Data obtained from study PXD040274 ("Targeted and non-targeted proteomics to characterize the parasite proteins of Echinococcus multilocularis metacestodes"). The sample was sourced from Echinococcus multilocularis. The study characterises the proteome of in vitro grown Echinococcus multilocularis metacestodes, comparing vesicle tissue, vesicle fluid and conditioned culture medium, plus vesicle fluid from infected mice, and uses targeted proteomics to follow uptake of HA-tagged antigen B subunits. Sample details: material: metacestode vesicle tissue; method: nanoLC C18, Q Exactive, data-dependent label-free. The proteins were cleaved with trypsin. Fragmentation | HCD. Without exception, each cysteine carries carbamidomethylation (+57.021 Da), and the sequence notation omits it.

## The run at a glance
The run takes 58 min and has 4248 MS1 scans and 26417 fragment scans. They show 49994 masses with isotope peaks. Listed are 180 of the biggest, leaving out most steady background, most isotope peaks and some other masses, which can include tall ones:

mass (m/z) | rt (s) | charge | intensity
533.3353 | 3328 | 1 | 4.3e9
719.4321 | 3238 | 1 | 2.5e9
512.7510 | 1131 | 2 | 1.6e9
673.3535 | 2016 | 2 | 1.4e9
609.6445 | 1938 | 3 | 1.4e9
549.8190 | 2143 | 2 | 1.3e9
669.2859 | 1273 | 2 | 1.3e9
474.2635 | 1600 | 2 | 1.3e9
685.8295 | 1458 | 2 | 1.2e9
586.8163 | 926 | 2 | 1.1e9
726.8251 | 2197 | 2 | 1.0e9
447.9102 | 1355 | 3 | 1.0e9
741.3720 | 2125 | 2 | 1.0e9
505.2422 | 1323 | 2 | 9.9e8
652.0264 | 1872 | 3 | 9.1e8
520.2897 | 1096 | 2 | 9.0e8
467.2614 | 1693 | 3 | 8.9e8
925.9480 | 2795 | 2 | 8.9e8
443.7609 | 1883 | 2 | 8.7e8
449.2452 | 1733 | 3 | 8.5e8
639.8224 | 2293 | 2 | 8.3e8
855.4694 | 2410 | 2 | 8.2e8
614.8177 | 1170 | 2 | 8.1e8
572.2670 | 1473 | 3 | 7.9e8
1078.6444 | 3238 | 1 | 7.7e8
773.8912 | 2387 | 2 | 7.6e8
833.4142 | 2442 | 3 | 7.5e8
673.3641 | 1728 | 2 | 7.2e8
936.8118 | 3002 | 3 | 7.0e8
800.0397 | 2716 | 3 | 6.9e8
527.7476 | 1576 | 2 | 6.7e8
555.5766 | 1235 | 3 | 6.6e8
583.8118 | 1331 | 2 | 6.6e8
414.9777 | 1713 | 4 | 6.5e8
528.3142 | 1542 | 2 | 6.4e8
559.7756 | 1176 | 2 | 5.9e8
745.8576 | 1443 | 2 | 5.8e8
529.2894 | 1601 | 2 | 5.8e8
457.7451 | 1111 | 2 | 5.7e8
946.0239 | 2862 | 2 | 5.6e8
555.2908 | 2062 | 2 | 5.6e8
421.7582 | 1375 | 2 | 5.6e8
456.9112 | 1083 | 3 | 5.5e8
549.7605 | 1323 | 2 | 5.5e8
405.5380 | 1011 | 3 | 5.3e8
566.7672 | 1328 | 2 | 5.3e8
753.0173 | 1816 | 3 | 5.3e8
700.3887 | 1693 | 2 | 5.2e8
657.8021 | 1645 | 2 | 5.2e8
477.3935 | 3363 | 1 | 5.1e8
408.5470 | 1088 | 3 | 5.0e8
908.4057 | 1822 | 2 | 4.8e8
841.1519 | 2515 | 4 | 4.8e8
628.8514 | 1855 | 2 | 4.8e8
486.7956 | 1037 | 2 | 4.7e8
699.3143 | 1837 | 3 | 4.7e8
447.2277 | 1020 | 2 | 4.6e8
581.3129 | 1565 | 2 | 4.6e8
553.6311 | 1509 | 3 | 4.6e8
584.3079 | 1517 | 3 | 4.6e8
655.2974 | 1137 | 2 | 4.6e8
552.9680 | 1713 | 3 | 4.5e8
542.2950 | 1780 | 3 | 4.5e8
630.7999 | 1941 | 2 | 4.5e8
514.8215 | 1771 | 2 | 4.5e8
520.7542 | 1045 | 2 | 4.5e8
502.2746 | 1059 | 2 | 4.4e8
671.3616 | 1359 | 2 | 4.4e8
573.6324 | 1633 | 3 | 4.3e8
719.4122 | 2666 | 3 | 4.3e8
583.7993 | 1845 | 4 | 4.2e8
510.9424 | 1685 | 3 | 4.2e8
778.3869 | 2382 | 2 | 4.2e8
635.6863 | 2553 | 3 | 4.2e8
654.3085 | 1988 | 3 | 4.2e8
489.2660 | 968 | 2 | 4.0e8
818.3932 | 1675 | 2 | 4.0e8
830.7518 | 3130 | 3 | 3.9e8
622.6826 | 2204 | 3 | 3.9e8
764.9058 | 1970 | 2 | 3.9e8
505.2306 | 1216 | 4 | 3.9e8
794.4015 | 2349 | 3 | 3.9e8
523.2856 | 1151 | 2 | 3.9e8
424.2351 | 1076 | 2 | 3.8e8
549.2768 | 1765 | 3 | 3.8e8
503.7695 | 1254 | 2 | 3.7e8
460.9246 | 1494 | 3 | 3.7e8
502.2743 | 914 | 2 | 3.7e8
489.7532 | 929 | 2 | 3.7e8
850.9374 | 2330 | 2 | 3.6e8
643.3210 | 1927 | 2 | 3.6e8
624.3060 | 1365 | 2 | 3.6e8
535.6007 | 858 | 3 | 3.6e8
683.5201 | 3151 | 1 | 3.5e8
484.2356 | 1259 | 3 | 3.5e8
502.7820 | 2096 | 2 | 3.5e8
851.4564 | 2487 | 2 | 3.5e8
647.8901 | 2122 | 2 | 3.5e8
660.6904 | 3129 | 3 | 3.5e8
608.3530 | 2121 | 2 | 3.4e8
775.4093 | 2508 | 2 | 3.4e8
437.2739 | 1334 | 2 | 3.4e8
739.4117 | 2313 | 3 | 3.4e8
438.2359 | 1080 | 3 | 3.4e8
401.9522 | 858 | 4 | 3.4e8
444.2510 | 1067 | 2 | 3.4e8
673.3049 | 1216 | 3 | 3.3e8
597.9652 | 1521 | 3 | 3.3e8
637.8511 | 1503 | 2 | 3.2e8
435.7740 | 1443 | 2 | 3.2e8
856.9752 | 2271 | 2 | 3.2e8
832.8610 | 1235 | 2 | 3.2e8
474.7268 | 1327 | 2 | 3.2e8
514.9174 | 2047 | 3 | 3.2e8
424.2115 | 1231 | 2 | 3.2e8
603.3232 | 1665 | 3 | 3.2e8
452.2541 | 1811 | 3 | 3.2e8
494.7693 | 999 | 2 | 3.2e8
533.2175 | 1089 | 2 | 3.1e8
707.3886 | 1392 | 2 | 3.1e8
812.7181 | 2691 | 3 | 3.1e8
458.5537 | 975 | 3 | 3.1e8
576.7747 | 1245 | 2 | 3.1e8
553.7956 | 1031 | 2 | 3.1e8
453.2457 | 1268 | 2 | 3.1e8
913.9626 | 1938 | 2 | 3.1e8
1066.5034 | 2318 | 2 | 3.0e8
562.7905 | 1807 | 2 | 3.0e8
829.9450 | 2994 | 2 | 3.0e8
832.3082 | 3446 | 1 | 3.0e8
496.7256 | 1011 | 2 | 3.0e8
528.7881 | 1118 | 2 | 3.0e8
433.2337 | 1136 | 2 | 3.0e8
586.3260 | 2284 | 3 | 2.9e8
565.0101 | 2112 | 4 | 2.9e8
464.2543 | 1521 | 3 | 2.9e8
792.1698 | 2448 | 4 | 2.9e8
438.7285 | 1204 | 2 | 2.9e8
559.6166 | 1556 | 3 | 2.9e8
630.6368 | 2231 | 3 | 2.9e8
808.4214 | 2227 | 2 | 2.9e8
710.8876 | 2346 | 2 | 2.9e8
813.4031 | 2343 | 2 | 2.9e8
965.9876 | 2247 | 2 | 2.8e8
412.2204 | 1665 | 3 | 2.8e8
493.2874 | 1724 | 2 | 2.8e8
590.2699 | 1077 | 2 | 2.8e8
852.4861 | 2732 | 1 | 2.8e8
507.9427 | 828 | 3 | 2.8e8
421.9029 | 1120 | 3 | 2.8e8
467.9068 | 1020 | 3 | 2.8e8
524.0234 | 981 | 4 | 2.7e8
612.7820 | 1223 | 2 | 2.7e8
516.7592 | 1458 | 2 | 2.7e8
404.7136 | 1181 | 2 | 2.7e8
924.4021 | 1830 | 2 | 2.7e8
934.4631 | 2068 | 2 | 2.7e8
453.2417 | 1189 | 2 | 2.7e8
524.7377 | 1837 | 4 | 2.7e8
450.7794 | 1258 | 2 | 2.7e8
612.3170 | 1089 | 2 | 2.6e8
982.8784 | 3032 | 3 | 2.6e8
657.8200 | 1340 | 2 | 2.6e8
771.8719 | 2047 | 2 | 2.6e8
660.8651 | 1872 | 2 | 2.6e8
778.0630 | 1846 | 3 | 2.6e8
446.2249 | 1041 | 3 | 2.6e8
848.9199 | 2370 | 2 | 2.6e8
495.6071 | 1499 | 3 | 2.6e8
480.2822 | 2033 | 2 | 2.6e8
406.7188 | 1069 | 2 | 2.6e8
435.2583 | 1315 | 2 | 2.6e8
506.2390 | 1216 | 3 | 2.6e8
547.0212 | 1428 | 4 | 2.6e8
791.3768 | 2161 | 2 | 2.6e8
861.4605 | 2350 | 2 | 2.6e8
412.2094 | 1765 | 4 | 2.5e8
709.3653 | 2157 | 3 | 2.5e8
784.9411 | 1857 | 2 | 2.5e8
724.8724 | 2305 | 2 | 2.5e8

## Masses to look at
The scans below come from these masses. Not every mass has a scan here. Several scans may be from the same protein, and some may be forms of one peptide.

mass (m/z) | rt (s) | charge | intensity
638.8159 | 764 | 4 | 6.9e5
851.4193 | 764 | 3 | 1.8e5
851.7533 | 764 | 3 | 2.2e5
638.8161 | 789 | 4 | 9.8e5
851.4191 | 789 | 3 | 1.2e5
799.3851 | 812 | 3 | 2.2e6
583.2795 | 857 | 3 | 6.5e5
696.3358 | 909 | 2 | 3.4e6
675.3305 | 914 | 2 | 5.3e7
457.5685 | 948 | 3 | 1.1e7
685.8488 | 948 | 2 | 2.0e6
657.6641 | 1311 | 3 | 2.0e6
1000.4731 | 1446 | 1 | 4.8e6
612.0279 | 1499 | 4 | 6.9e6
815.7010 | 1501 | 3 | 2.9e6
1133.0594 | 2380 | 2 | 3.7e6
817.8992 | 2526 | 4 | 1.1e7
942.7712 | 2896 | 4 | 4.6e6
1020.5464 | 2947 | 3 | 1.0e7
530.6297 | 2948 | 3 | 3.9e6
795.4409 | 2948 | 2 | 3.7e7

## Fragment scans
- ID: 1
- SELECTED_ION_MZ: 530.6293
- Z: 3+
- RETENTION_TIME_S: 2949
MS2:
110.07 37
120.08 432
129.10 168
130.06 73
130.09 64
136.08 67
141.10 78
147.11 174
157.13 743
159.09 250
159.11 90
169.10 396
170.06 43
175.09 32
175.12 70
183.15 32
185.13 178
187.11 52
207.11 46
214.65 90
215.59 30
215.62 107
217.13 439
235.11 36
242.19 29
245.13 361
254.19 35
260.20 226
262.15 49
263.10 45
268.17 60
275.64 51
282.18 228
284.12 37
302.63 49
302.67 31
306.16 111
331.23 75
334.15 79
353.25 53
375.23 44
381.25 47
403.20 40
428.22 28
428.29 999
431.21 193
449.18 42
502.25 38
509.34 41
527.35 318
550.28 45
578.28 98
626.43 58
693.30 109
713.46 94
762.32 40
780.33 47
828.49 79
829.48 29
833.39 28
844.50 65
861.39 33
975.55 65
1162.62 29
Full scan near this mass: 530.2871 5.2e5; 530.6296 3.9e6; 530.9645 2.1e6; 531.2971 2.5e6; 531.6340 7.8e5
Identified fragments: 147.11 is y1 +K, 260.20 is y2 +I, 331.23 is y3 +A, 428.29 is y4 +P, 214.65 is y4(2+), 527.35 is y5 +V, 626.43 is y6 +V, 713.46 is y7 +S, 828.49 is y8 +D, 975.55 is y9 +F, 185.13 is b2 +AL, 282.18 is b3 +P, 129.10 is y1-18, 130.09 is y1-17, 242.19 is y2-18, 157.13 is a2, 254.19 is a3, 141.10 is internal PA-28, 159.11 is internal SV-28, 169.10 is internal PA, 187.11 is internal SV, 217.13 is internal PF-28, 235.11 is internal FD-28, 245.13 is internal PF, 263.10 is internal FD, 268.17 is internal VPA, 306.16 is internal FW-28, 334.15 is internal FW, 381.25 is internal VPAI, 431.21 is internal PFW, 449.18 is internal WFD, 578.28 is internal PFWF, 693.30 is internal PFWFD, 780.33 is internal PFWFDS, 120.08 is F immonium, 159.09 is W immonium
Sequence: ALPFWFDSVVPAIK
ID confidence: 99%
Protein: phosphoglycerate mutase (2,3-diphosphoglycerate-dependent) (EmuJ_000799500, A0A068YDW9)

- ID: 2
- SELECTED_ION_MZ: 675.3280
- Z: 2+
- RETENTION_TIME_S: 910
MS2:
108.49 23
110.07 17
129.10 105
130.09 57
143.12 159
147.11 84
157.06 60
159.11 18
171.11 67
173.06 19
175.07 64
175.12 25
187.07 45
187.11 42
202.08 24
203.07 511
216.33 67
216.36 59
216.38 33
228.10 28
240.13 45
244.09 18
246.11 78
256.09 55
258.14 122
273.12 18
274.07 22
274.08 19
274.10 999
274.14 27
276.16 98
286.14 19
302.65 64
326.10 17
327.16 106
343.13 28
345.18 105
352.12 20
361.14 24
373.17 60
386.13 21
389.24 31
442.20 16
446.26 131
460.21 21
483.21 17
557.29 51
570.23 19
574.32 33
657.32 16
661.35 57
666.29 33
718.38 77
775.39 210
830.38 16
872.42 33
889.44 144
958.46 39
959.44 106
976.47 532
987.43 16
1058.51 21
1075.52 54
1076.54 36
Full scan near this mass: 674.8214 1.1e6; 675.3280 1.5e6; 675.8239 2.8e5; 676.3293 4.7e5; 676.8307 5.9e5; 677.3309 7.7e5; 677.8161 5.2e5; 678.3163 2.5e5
Identified fragments: 147.11 is y1 +K, 276.16 is y2 +E, 389.24 is y3 +I, 446.26 is y4 +G, 574.32 is y5 +Q, 661.35 is y6 +S, 718.38 is y7 +G, 775.39 is y8 +G, 889.44 is y9 +N, 976.47 is y10 +S, 1075.52 is y11 +V, 203.07 is b2 +SD, 274.10 is b3 +A, 373.17 is b4 +V, 460.21 is b5 +S, 129.10 is y1-18, 130.09 is y1-17, 258.14 is y2-18, 557.29 is y5-17, 872.42 is y9-17, 958.46 is y10-18, 959.44 is y10-17, 1058.51 is y11-17, 256.09 is b3-18, 442.20 is b5-18, 175.07 is a2, 246.11 is a3, 345.18 is a4, 143.12 is internal AV-28, 159.11 is internal VS-28, 171.11 is internal AV, 187.07 is internal DA, 187.11 is internal VS, 202.08 is internal SN, 273.12 is internal GSQ, 286.14 is internal DAV
Sequence: SDAVSNGGSQGIEK picked at isotope +1
ID confidence: 90%
Protein: RING-type E3 ubiquitin transferase (EmuJ_001189600, A0A068Y0P6)

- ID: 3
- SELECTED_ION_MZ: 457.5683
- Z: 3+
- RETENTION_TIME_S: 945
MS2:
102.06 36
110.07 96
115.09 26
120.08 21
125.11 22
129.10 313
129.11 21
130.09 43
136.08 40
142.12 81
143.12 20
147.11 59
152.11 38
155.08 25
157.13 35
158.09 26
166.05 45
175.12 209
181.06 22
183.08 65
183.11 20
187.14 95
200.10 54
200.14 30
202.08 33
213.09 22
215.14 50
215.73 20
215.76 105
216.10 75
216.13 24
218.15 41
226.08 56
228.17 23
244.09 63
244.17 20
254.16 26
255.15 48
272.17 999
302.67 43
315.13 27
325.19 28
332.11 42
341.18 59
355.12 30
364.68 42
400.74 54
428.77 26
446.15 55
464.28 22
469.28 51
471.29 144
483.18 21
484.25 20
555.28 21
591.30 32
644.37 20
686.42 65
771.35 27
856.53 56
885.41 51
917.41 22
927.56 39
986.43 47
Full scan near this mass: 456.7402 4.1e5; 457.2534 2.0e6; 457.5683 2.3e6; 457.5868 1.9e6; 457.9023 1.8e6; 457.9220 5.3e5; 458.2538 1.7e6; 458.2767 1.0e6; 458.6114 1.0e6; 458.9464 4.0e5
Identified fragments: 175.12 is y1 +R, 272.17 is y2 +P, 484.25 is y4 +PD, 215.14 is b2 +LT, 158.09 is y1-17, 255.15 is y2-17, 187.14 is a2, 332.11 is internal SED, 341.18 is internal KPD, 446.15 is internal NSED, 102.06 is E immonium, 129.11 is R immonium
Sequence: LTNSEDVKPDPR
ID confidence: 90%
Protein: RING-type E3 ubiquitin transferase (EmuJ_001189600, A0A068Y0P6)

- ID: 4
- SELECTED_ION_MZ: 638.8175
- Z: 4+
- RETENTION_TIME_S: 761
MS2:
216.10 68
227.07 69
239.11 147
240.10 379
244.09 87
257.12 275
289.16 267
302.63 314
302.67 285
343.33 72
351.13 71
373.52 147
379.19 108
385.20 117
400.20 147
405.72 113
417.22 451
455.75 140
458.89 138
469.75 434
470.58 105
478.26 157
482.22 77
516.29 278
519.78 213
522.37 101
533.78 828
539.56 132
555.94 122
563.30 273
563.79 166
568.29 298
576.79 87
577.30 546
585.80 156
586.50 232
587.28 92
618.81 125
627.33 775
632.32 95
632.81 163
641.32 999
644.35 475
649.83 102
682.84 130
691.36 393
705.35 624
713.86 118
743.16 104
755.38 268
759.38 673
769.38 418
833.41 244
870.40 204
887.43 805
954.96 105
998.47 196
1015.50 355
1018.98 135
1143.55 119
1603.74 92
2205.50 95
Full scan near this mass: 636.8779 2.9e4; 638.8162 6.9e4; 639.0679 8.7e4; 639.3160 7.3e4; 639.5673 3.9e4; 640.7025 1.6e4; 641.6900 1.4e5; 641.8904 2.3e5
Identified fragments: 289.16 is y2 +NR, 417.22 is y3 +Q, 516.29 is y4 +V, 644.35 is y5 +Q, 759.38 is y6 +D, 887.43 is y7 +Q, 1015.50 is y8 +Q, 1143.55 is y9 +Q, 405.72 is b8(2+), 469.75 is b9(2+) +Q, 533.78 is b10(2+) +Q, 577.30 is b11(2+) +S, 385.20 is b11(3+), 641.32 is b12(2+) +Q, 705.35 is b13(2+) +Q, 470.58 is b13(3+), 769.38 is b14(2+) +Q, 833.41 is b15(2+) +Q, 555.94 is b15(3+), 954.96 is b17(2+) +QD, 1018.98 is b18(2+) +Q, 400.20 is y3-17, 627.33 is y5-17, 870.40 is y7-17, 998.47 is y8-17, 568.29 is b11-18(2+), 632.32 is b12-18(2+), 632.81 is b12-17(2+), 216.10 is internal SQ, 244.09 is internal QD, 257.12 is internal QQ
Sequence: RGARPSQGQQSQQQQQDQVQNR
ID confidence: 99%
Protein: RING-type E3 ubiquitin transferase (EmuJ_001189600, A0A068Y0P6)

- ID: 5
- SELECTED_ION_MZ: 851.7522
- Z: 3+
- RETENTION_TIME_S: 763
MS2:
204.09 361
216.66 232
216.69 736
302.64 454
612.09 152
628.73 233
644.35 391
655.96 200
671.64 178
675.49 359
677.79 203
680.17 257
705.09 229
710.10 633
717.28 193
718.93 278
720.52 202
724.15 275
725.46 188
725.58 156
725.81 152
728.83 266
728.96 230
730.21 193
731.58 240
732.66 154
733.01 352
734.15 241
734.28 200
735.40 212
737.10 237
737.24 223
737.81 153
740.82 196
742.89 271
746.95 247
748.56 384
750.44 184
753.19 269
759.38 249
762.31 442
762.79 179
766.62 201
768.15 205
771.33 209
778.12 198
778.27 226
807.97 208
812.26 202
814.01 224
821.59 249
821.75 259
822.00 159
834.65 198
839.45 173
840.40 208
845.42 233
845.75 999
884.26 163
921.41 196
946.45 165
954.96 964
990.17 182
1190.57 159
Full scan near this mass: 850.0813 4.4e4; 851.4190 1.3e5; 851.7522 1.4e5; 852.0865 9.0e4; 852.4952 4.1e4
Identified fragments: 644.35 is y5, 759.38 is y6 +D, 954.96 is b17(2+), 735.40 is b7-18, 946.45 is b17-17(2+), 845.42 is p-18(3+), 845.75 is p-17(3+)
Sequence: RGARPSQGQQSQQQQQDQVQNR picked at isotope +1
ID confidence: 60%
Protein: RING-type E3 ubiquitin transferase (EmuJ_001189600, A0A068Y0P6), if the peptide is right

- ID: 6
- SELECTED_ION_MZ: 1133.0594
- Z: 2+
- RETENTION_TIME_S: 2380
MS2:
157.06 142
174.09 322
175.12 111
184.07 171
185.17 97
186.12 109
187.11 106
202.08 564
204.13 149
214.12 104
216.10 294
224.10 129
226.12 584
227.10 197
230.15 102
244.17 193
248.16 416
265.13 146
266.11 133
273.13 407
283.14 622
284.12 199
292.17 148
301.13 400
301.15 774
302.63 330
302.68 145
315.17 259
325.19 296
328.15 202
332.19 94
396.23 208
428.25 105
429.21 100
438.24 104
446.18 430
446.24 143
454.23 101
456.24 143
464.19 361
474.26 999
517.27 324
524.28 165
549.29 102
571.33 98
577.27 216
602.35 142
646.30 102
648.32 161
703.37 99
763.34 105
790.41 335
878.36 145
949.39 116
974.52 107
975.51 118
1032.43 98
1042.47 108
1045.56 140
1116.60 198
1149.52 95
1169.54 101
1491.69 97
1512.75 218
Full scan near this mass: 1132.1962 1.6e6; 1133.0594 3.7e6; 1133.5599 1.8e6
Identified fragments: 204.13 is y2 +GK, 332.19 is y3 +Q, 446.24 is y4 +N, 517.27 is y5 +A, 703.37 is y7 +SV, 790.41 is y8 +S, 974.52 is y10 +AI, 1045.56 is y11 +A, 1116.60 is y12 +A, 301.13 is b2 +HY, 464.19 is b3 +Y, 577.27 is b4 +L, 648.32 is b5 +A, 763.34 is b6 +D, 878.36 is b7 +D, 949.39 is b8 +A, 1149.52 is b10 +TV, 646.30 is b12(2+) +AA, 186.12 is y2-18, 187.11 is y2-17, 315.17 is y3-17, 429.21 is y4-17, 446.18 is b3-18, 1032.43 is b9-18, 273.13 is a2, 214.12 is internal AAA
Sequence: HYYLADDATVAAAISSVANQGK
ID confidence: 99%
Protein: phosphoglycerate mutase (2,3-diphosphoglycerate-dependent) (EmuJ_000799500, A0A068YDW9)

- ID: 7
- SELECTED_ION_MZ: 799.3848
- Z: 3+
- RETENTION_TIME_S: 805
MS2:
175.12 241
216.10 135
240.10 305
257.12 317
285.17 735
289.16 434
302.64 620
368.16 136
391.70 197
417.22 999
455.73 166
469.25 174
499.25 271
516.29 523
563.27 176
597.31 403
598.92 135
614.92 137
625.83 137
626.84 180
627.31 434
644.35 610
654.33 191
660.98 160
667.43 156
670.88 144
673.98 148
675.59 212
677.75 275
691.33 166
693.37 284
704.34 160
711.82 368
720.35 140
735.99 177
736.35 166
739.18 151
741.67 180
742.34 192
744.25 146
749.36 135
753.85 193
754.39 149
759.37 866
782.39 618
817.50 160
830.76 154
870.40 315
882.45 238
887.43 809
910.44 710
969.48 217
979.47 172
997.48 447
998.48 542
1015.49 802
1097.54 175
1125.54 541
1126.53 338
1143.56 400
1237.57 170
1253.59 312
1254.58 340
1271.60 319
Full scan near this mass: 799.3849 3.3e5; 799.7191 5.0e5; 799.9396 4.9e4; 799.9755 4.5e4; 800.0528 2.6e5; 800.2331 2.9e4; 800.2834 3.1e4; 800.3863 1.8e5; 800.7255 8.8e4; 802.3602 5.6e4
Compared with scan 4, this peptide measures about 156.11 Da lighter. The peaks in common include scan 4's y2, y3, y4, y5, y6, y7, y8 and y9. Shifted by that mass, divided by the ion's charge: that scan's b9(2+) to 391.70 (b8(2+) here), b10(2+) to 455.73 (b9(2+) here), b11(2+) to 499.25 (b10(2+) here), b12(2+) to 563.27 (b11(2+) here), b13(2+) to 627.31 (b12(2+) here).
Identified fragments: 175.12 is y1 +R, 289.16 is y2 +N, 417.22 is y3 +Q, 516.29 is y4 +V, 644.35 is y5 +Q, 759.37 is y6 +D, 887.43 is y7 +Q, 1015.49 is y8 +Q, 1143.56 is y9 +Q, 1271.60 is y10 +Q, 285.17 is b3 +GAR, 469.25 is b5 +PS, 597.31 is b6 +Q, 654.33 is b7 +G, 782.39 is b8 +Q, 391.70 is b8(2+), 910.44 is b9 +Q, 455.73 is b9(2+), 997.48 is b10 +S, 499.25 is b10(2+), 1125.54 is b11 +Q, 563.27 is b11(2+), 1253.59 is b12 +Q, 627.31 is b12(2+), 691.33 is b13(2+) +Q, 742.34 is y6-17, 870.40 is y7-17, 998.48 is y8-17, 1126.53 is y9-17, 1254.58 is y10-17, 979.47 is b10-18, 754.39 is a8, 882.45 is a9, 969.48 is a10, 1097.54 is a11, 216.10 is internal SQ, 257.12 is internal QQ
Sequence: GARPSQGQQSQQQQQDQVQNR
ID confidence: 99%
Protein: RING-type E3 ubiquitin transferase (EmuJ_001189600, A0A068Y0P6)

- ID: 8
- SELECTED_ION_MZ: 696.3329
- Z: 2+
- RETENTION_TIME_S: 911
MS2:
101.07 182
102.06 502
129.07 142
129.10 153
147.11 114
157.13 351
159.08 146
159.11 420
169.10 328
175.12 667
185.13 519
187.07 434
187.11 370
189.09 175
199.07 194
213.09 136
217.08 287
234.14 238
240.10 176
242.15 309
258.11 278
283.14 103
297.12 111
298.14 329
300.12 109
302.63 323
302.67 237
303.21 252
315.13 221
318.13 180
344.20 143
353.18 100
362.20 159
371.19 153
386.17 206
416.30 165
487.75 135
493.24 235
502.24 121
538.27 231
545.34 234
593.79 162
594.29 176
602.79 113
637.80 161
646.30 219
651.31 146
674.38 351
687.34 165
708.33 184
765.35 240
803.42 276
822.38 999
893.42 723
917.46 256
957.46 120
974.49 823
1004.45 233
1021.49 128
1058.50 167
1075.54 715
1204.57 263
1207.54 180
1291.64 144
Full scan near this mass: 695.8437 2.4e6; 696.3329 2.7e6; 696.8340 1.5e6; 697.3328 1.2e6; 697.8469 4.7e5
Identified fragments: 147.11 is y1 +K, 234.14 is y2 +S, 362.20 is y3 +Q, 493.24 is y4 +M, 594.29 is y5 +T, 651.31 is y6 +G, 708.33 is y7 +G, 765.35 is y8 +G, 822.38 is y9 +G, 893.42 is y10 +A, 1207.54 is y13 +GEQ, 185.13 is b2 +LA, 242.15 is b3 +G, 371.19 is b4 +E, 129.10 is y1-18, 344.20 is y3-18, 1004.45 is y11-17, 502.24 is y11-18(2+), 353.18 is b4-18, 157.13 is a2, 240.10 is internal AGE-18, 258.11 is internal AGE, 297.12 is internal GEQ-18, 315.13 is internal GEQ, 386.17 is internal AGEQ, 101.07 is Q immonium, 102.06 is E immonium
Sequence: LAGEQAGGGGTMQSK
ID confidence: 99%
Protein: Unc 112 protein (EmuJ_001122100, A0A068YFX4)
Probable second peptide in the scan: VSETGNEEEIKR/2 at m/z 695.84, with 175.12 is y1, 187.11 is b2, 303.21 is y2, 416.30 is y3, 545.34 is y4, 674.38 is y5, 803.42 is y6, 917.46 is y7, 974.49 is y8, 1075.54 is y9, 1204.57 is y10

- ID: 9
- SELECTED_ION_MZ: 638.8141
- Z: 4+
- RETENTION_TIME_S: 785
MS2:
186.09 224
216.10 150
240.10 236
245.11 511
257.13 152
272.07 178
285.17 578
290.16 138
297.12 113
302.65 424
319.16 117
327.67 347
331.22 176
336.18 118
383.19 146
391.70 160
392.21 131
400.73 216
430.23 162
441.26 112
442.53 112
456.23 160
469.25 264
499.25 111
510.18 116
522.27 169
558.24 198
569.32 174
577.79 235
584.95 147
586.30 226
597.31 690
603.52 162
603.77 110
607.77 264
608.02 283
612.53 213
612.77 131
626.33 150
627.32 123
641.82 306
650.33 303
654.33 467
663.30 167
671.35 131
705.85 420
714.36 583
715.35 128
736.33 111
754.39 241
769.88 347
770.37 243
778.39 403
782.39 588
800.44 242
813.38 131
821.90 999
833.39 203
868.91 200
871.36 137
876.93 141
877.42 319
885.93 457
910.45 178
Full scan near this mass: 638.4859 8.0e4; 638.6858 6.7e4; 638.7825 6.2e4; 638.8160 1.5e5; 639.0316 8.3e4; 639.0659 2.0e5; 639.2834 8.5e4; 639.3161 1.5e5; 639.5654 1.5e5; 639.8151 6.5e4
Relative to scan 7, this peptide measures about 156.09 Da heavier. Recurring here: scan 7's b3, b5, b6, b7, b8, b8(2+), b9 and b10(2+). Moved by the same mass: that scan's y1 to 331.22 (y2 here), y5 to 800.44 (y6 here).
Identified fragments: 331.22 is y2 +RR, 800.44 is y6, 400.73 is y6(2+), 522.27 is y8(2+) +QD, 586.30 is y9(2+) +Q, 650.33 is y10(2+) +Q, 714.36 is y11(2+) +Q, 778.39 is y12(2+) +Q, 821.90 is y13(2+) +S, 885.93 is y14(2+) +Q, 285.17 is b3 +GAR, 469.25 is b5 +PS, 597.31 is b6 +Q, 654.33 is b7 +G, 327.67 is b7(2+), 782.39 is b8 +Q, 391.70 is b8(2+), 910.45 is b9 +Q, 499.25 is b10(2+) +S, 392.21 is y6-17(2+), 577.79 is y9-17(2+), 641.82 is y10-17(2+), 705.85 is y11-17(2+), 769.88 is y12-17(2+), 876.93 is y14-18(2+), 877.42 is y14-17(2+), 290.16 is b6-18(2+), 319.16 is b7-17(2+), 383.19 is b8-17(2+), 441.26 is a5, 569.32 is a6, 754.39 is a8, 186.09 is internal QG, 216.10 is internal SQ, 257.13 is internal QQ
Sequence: GARPSQGQQSQQQQQDQVQNRR
ID confidence: 99%
Protein: RING-type E3 ubiquitin transferase (EmuJ_001189600, A0A068Y0P6)

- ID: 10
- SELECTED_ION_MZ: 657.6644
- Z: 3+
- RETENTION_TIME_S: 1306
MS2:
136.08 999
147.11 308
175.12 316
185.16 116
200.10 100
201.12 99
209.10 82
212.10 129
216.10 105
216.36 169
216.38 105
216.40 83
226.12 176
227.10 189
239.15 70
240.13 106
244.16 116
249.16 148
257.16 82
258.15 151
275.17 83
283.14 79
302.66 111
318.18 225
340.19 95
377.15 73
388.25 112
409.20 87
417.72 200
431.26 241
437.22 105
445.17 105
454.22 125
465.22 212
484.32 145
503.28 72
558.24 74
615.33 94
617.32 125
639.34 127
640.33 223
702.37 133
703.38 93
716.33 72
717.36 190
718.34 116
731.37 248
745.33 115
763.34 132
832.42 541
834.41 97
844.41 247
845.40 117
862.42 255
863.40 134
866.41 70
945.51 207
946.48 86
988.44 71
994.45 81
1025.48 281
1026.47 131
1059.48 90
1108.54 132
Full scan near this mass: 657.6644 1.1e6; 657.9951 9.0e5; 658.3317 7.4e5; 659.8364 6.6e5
Identified fragments: 147.11 is y1 +K, 275.17 is y2 +Q, 388.25 is y3 +L, 503.28 is y4 +D, 617.32 is y5 +N, 731.37 is y6 +N, 832.42 is y7 +T, 945.51 is y8 +I, 200.10 is b2 +AQ, 465.22 is b4 +QH, 763.34 is b7 +PNS, 862.42 is b8 +V, 1025.48 is b9 +Y, 257.16 is y2-18, 258.15 is y2-17, 745.33 is b7-18, 844.41 is b8-18, 845.40 is b8-17, 212.10 is internal PN, 216.10 is internal TN, 445.17 is internal TNND, 136.08 is Y immonium
Sequence: AQQHPNSVYITNNDLQK picked at isotope +1
ID confidence: 99%
Protein: Translocation associated membrane protein (EmuJ_000999100, A0A068YCH4)

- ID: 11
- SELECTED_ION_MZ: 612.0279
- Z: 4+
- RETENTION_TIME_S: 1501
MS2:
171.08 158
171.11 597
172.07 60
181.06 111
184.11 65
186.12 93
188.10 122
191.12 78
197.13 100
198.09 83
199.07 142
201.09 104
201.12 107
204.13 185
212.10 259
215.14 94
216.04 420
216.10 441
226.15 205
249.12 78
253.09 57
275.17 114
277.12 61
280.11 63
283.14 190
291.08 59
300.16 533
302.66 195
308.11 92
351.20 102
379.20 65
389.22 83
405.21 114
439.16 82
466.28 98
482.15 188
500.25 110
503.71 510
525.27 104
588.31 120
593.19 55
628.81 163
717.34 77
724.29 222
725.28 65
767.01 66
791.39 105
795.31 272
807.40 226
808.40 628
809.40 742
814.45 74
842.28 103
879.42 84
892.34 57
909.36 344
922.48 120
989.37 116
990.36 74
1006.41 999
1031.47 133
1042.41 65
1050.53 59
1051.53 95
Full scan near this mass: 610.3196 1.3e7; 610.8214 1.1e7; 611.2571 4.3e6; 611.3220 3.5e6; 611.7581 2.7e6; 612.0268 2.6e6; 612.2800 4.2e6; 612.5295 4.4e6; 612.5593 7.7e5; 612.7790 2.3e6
Identified fragments: 204.13 is y2 +GK, 275.17 is y3 +A, 389.22 is y4 +N, 588.31 is y6 +AQ, 717.34 is y7 +E, 1031.47 is y10 +GEQ, 628.81 is y12(2+) +PK, 879.42 is y17(2+), 308.11 is b2 +FC, 989.37 is b8, 767.01 is b21(3+), 186.12 is y2-18, 500.25 is y5-17, 280.11 is a2
Sequence: FCGWHDADLSPKGEQEAQNAGK
ID confidence: 90%
Protein: phosphoglycerate mutase (2,3-diphosphoglycerate-dependent) (EmuJ_000799500, A0A068YDW9)

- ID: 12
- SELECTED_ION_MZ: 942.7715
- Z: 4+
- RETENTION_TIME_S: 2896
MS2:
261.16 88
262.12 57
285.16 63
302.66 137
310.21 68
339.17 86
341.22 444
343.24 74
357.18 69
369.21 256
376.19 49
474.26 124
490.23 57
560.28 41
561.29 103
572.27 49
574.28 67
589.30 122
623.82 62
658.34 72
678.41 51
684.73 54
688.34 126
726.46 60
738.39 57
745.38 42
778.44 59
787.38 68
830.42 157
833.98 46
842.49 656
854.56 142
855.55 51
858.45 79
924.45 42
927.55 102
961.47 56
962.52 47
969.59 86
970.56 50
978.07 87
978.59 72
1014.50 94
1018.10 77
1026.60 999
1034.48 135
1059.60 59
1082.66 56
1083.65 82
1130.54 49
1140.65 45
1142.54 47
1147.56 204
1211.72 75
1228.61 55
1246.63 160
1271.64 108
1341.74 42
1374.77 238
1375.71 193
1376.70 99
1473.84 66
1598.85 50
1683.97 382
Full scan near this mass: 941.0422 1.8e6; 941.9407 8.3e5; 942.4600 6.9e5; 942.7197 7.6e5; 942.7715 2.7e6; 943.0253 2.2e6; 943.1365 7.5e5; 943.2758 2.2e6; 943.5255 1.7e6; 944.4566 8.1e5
Identified fragments: 343.24 is y3 +PVK, 726.46 is y6 +NLR, 854.56 is y7 +K, 1082.66 is y9 +LD, 1374.77 is y11 +YE, 1473.84 is y12 +V, 1683.97 is y14 +PL, 842.49 is y14(2+), 927.55 is y16(2+) +GI, 978.07 is y17(2+) +T, 1026.60 is y18(2+) +P, 684.73 is y18(3+), 261.16 is b2 +FL, 376.19 is b3 +D, 490.23 is b4 +N, 589.30 is b5 +V, 1034.48 is b9, 1147.56 is b10 +I, 574.28 is b10(2+), 1246.63 is b11 +V, 623.82 is b11(2+), 688.34 is b12(2+) +E, 858.45 is b15(2+) +LNI, 833.98 is y14-17(2+), 572.27 is b5-17, 1130.54 is b10-17, 310.21 is internal PLV, 339.17 is internal ELN-18, 341.22 is internal LNI, 357.18 is internal ELN, 369.21 is internal IPTG
Sequence: FLDNVSDKDIVELNIPTGIPLVYELDKNLRPVK picked at isotope +1
ID confidence: 90%
Competing matches: FLDNVSDKDIVELN(+0.98)IPTGIPLVYELDKNLRPVK, 5%
Protein: phosphoglycerate mutase (2,3-diphosphoglycerate-dependent) (EmuJ_000799500, A0A068YDW9)

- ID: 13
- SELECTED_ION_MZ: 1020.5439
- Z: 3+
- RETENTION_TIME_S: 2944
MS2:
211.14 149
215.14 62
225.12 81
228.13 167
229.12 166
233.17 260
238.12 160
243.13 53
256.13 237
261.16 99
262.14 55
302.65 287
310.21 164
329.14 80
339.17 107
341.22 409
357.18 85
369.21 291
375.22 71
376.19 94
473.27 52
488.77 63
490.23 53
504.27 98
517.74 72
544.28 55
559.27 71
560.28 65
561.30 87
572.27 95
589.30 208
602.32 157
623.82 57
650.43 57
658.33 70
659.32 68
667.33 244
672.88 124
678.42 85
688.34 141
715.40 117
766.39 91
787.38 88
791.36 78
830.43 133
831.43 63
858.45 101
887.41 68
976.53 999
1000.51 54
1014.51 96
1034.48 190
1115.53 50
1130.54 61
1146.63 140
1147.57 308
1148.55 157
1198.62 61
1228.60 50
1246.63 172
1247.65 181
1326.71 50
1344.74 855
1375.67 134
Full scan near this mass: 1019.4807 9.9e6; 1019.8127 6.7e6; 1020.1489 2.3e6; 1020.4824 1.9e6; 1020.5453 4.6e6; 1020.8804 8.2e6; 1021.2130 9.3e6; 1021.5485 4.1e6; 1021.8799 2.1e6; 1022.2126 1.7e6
Identified fragments: 262.14 is y2 +DK, 375.22 is y3 +L, 504.27 is y4 +E, 667.33 is y5 +Y, 766.39 is y6 +V, 976.53 is y8 +PL, 488.77 is y8(2+), 1146.63 is y10 +GI, 1344.74 is y12 +PT, 672.88 is y12(2+), 261.16 is b2 +FL, 376.19 is b3 +D, 490.23 is b4 +N, 589.30 is b5 +V, 791.36 is b7 +SD, 1034.48 is b9 +KD, 517.74 is b9(2+), 1147.57 is b10 +I, 1246.63 is b11 +V, 623.82 is b11(2+), 1375.67 is b12 +E, 688.34 is b12(2+), 858.45 is b15(2+) +LNI, 572.27 is b5-17, 1130.54 is b10-17, 233.17 is a2, 561.30 is a5, 211.14 is internal IP, 215.14 is internal EL-28, 225.12 is internal EL-18, 228.13 is internal LN, 229.12 is internal LD, 238.12 is internal PTG-18, 243.13 is internal EL, 256.13 is internal PTG, 310.21 is internal PLV, 329.14 is internal DNV, 339.17 is internal ELN-18, 341.22 is internal LNI, 357.18 is internal ELN, 369.21 is internal IPTG, 602.32 is internal PLVYE, 715.40 is internal PLVYEL
Sequence: FLDNVSDKDIVELNIPTGIPLVYELDK
ID confidence: 99%
Protein: phosphoglycerate mutase (2,3-diphosphoglycerate-dependent) (EmuJ_000799500, A0A068YDW9)

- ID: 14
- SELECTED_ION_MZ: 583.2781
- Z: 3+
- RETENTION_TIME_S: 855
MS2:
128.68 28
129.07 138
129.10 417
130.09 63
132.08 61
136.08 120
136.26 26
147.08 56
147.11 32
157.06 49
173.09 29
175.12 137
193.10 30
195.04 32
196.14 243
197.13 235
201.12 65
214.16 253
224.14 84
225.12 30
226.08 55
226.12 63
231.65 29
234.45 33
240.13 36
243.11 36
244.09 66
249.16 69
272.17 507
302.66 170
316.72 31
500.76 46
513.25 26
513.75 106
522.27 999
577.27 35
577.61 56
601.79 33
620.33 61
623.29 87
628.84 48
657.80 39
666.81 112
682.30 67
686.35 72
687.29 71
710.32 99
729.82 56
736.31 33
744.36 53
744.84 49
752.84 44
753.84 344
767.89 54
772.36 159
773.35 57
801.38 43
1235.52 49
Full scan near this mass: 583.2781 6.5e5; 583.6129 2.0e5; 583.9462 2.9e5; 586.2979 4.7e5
Identified fragments: 175.12 is y1 +R, 272.17 is y2 +P, 522.27 is y9(2+), 623.29 is y11(2+) +SD, 666.81 is y12(2+) +S, 710.32 is y13(2+) +S, 753.84 is y14(2+) +S, 801.38 is y7-17, 513.25 is y9-18(2+), 513.75 is y9-17(2+), 657.80 is y12-18(2+), 744.84 is y14-18(2+), 224.14 is b2-18, 225.12 is b2-17, 687.29 is b7-18, 729.82 is b14-18(2+), 214.16 is a2, 577.27 is p-18(3+), 577.61 is p-17(3+), 201.12 is internal IS, 226.12 is internal PQ
Sequence: QISSSSDPQSSSREPR
ID confidence: 90%
Protein: Unc 112 protein (EmuJ_001122100, A0A068YFX4)

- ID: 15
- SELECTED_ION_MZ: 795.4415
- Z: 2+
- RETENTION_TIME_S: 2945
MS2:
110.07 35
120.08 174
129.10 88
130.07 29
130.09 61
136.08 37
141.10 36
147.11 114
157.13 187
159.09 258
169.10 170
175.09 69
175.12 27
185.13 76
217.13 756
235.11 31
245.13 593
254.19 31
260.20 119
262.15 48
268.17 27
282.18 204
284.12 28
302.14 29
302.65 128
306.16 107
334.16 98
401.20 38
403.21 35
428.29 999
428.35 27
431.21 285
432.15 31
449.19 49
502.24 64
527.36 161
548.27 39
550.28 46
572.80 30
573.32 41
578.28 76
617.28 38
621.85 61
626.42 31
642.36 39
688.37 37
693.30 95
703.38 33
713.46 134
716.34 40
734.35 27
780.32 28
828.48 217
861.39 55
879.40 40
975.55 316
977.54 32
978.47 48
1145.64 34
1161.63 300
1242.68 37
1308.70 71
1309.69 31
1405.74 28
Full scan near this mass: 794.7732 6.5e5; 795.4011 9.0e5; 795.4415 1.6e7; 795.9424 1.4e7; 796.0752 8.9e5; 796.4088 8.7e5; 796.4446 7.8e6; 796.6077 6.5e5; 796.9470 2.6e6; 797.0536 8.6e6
Same neutral mass as scan 1, at another charge and at about the same time. The peaks in common include scan 1's y1, y2, y4, y5, y6, y7, y8 and y9.
Identified fragments: 147.11 is y1 +K, 260.20 is y2 +I, 428.29 is y4 +PA, 527.36 is y5 +V, 626.42 is y6 +V, 713.46 is y7 +S, 828.48 is y8 +D, 975.55 is y9 +F, 1161.63 is y10 +W, 1308.70 is y11 +F, 1405.74 is y12 +P, 703.38 is y12(2+), 185.13 is b2 +AL, 282.18 is b3 +P, 129.10 is y1-18, 130.09 is y1-17, 572.80 is y10-17(2+), 157.13 is a2, 254.19 is a3, 141.10 is internal PA-28, 169.10 is internal PA, 217.13 is internal PF-28, 245.13 is internal PF, 268.17 is internal VPA, 284.12 is internal DSV-18, 302.14 is internal DSV, 306.16 is internal FW-28, 334.16 is internal FW, 401.20 is internal DSVV, 431.21 is internal PFW, 578.28 is internal PFWF, 693.30 is internal PFWFD, 120.08 is F immonium, 159.09 is W immonium
Sequence: ALPFWFDSVVPAIK
ID confidence: 99%
Protein: phosphoglycerate mutase (2,3-diphosphoglycerate-dependent) (EmuJ_000799500, A0A068YDW9)

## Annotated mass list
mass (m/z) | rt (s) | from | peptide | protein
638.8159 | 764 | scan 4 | RGARPSQGQQSQQQQQDQVQNR | RING-type E3 ubiquitin transferase (A0A068Y0P6)
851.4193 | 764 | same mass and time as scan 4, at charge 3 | RGARPSQGQQSQQQQQDQVQNR | RING-type E3 ubiquitin transferase (A0A068Y0P6)
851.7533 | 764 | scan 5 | RGARPSQGQQSQQQQQDQVQNR picked at isotope +1 (uncertain) | RING-type E3 ubiquitin transferase (A0A068Y0P6), if the peptide is right
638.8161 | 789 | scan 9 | GARPSQGQQSQQQQQDQVQNRR | RING-type E3 ubiquitin transferase (A0A068Y0P6)
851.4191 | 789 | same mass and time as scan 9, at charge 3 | GARPSQGQQSQQQQQDQVQNRR | RING-type E3 ubiquitin transferase (A0A068Y0P6)
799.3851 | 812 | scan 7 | GARPSQGQQSQQQQQDQVQNR | RING-type E3 ubiquitin transferase (A0A068Y0P6)
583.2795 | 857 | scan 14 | QISSSSDPQSSSREPR | Unc 112 protein (A0A068YFX4)
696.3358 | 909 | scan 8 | LAGEQAGGGGTMQSK | Unc 112 protein (A0A068YFX4)
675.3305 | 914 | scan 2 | SDAVSNGGSQGIEK picked at isotope +1 | RING-type E3 ubiquitin transferase (A0A068Y0P6)
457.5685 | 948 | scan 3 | LTNSEDVKPDPR | RING-type E3 ubiquitin transferase (A0A068Y0P6)
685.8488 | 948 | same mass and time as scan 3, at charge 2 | LTNSEDVKPDPR | RING-type E3 ubiquitin transferase (A0A068Y0P6)
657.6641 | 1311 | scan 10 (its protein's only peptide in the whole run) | AQQHPNSVYITNNDLQK picked at isotope +1 | Translocation associated membrane protein (A0A068YCH4) (rests on one peptide)
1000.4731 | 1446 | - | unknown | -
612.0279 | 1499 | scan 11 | FCGWHDADLSPKGEQEAQNAGK | phosphoglycerate mutase (2,3-diphosphoglycerate-dependent) (A0A068YDW9)
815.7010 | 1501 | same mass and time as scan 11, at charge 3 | FCGWHDADLSPKGEQEAQNAGK | phosphoglycerate mutase (2,3-diphosphoglycerate-dependent) (A0A068YDW9)
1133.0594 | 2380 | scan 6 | HYYLADDATVAAAISSVANQGK | phosphoglycerate mutase (2,3-diphosphoglycerate-dependent) (A0A068YDW9)
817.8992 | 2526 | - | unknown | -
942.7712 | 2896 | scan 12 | FLDNVSDKDIVELNIPTGIPLVYELDKNLRPVK picked at isotope +1 | phosphoglycerate mutase (2,3-diphosphoglycerate-dependent) (A0A068YDW9)
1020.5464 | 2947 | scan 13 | FLDNVSDKDIVELNIPTGIPLVYELDK | phosphoglycerate mutase (2,3-diphosphoglycerate-dependent) (A0A068YDW9)
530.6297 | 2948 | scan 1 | ALPFWFDSVVPAIK | phosphoglycerate mutase (2,3-diphosphoglycerate-dependent) (A0A068YDW9)
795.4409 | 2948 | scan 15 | ALPFWFDSVVPAIK | phosphoglycerate mutase (2,3-diphosphoglycerate-dependent) (A0A068YDW9)

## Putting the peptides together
- Scans 1, 6, 11, 12, 13 and 15: 5 peptides of phosphoglycerate mutase (2,3-diphosphoglycerate-dependent) (EmuJ_000799500, A0A068YDW9). These scans cover residues 23-44, 162-175 and 195-249 of its 297 residues.
- Scans 2, 3, 4, 7 and 9: 5 peptides of RING-type E3 ubiquitin transferase (EmuJ_001189600, A0A068Y0P6). These scans cover residues 360-382, 531-544 and 553-564 of its 593 residues. Scan 5 may belong here too.
- Scans 8 and 14: 2 peptides of Unc 112 protein (EmuJ_001122100, A0A068YFX4). These scans cover residues 424-439 and 786-800 of its 1060 residues.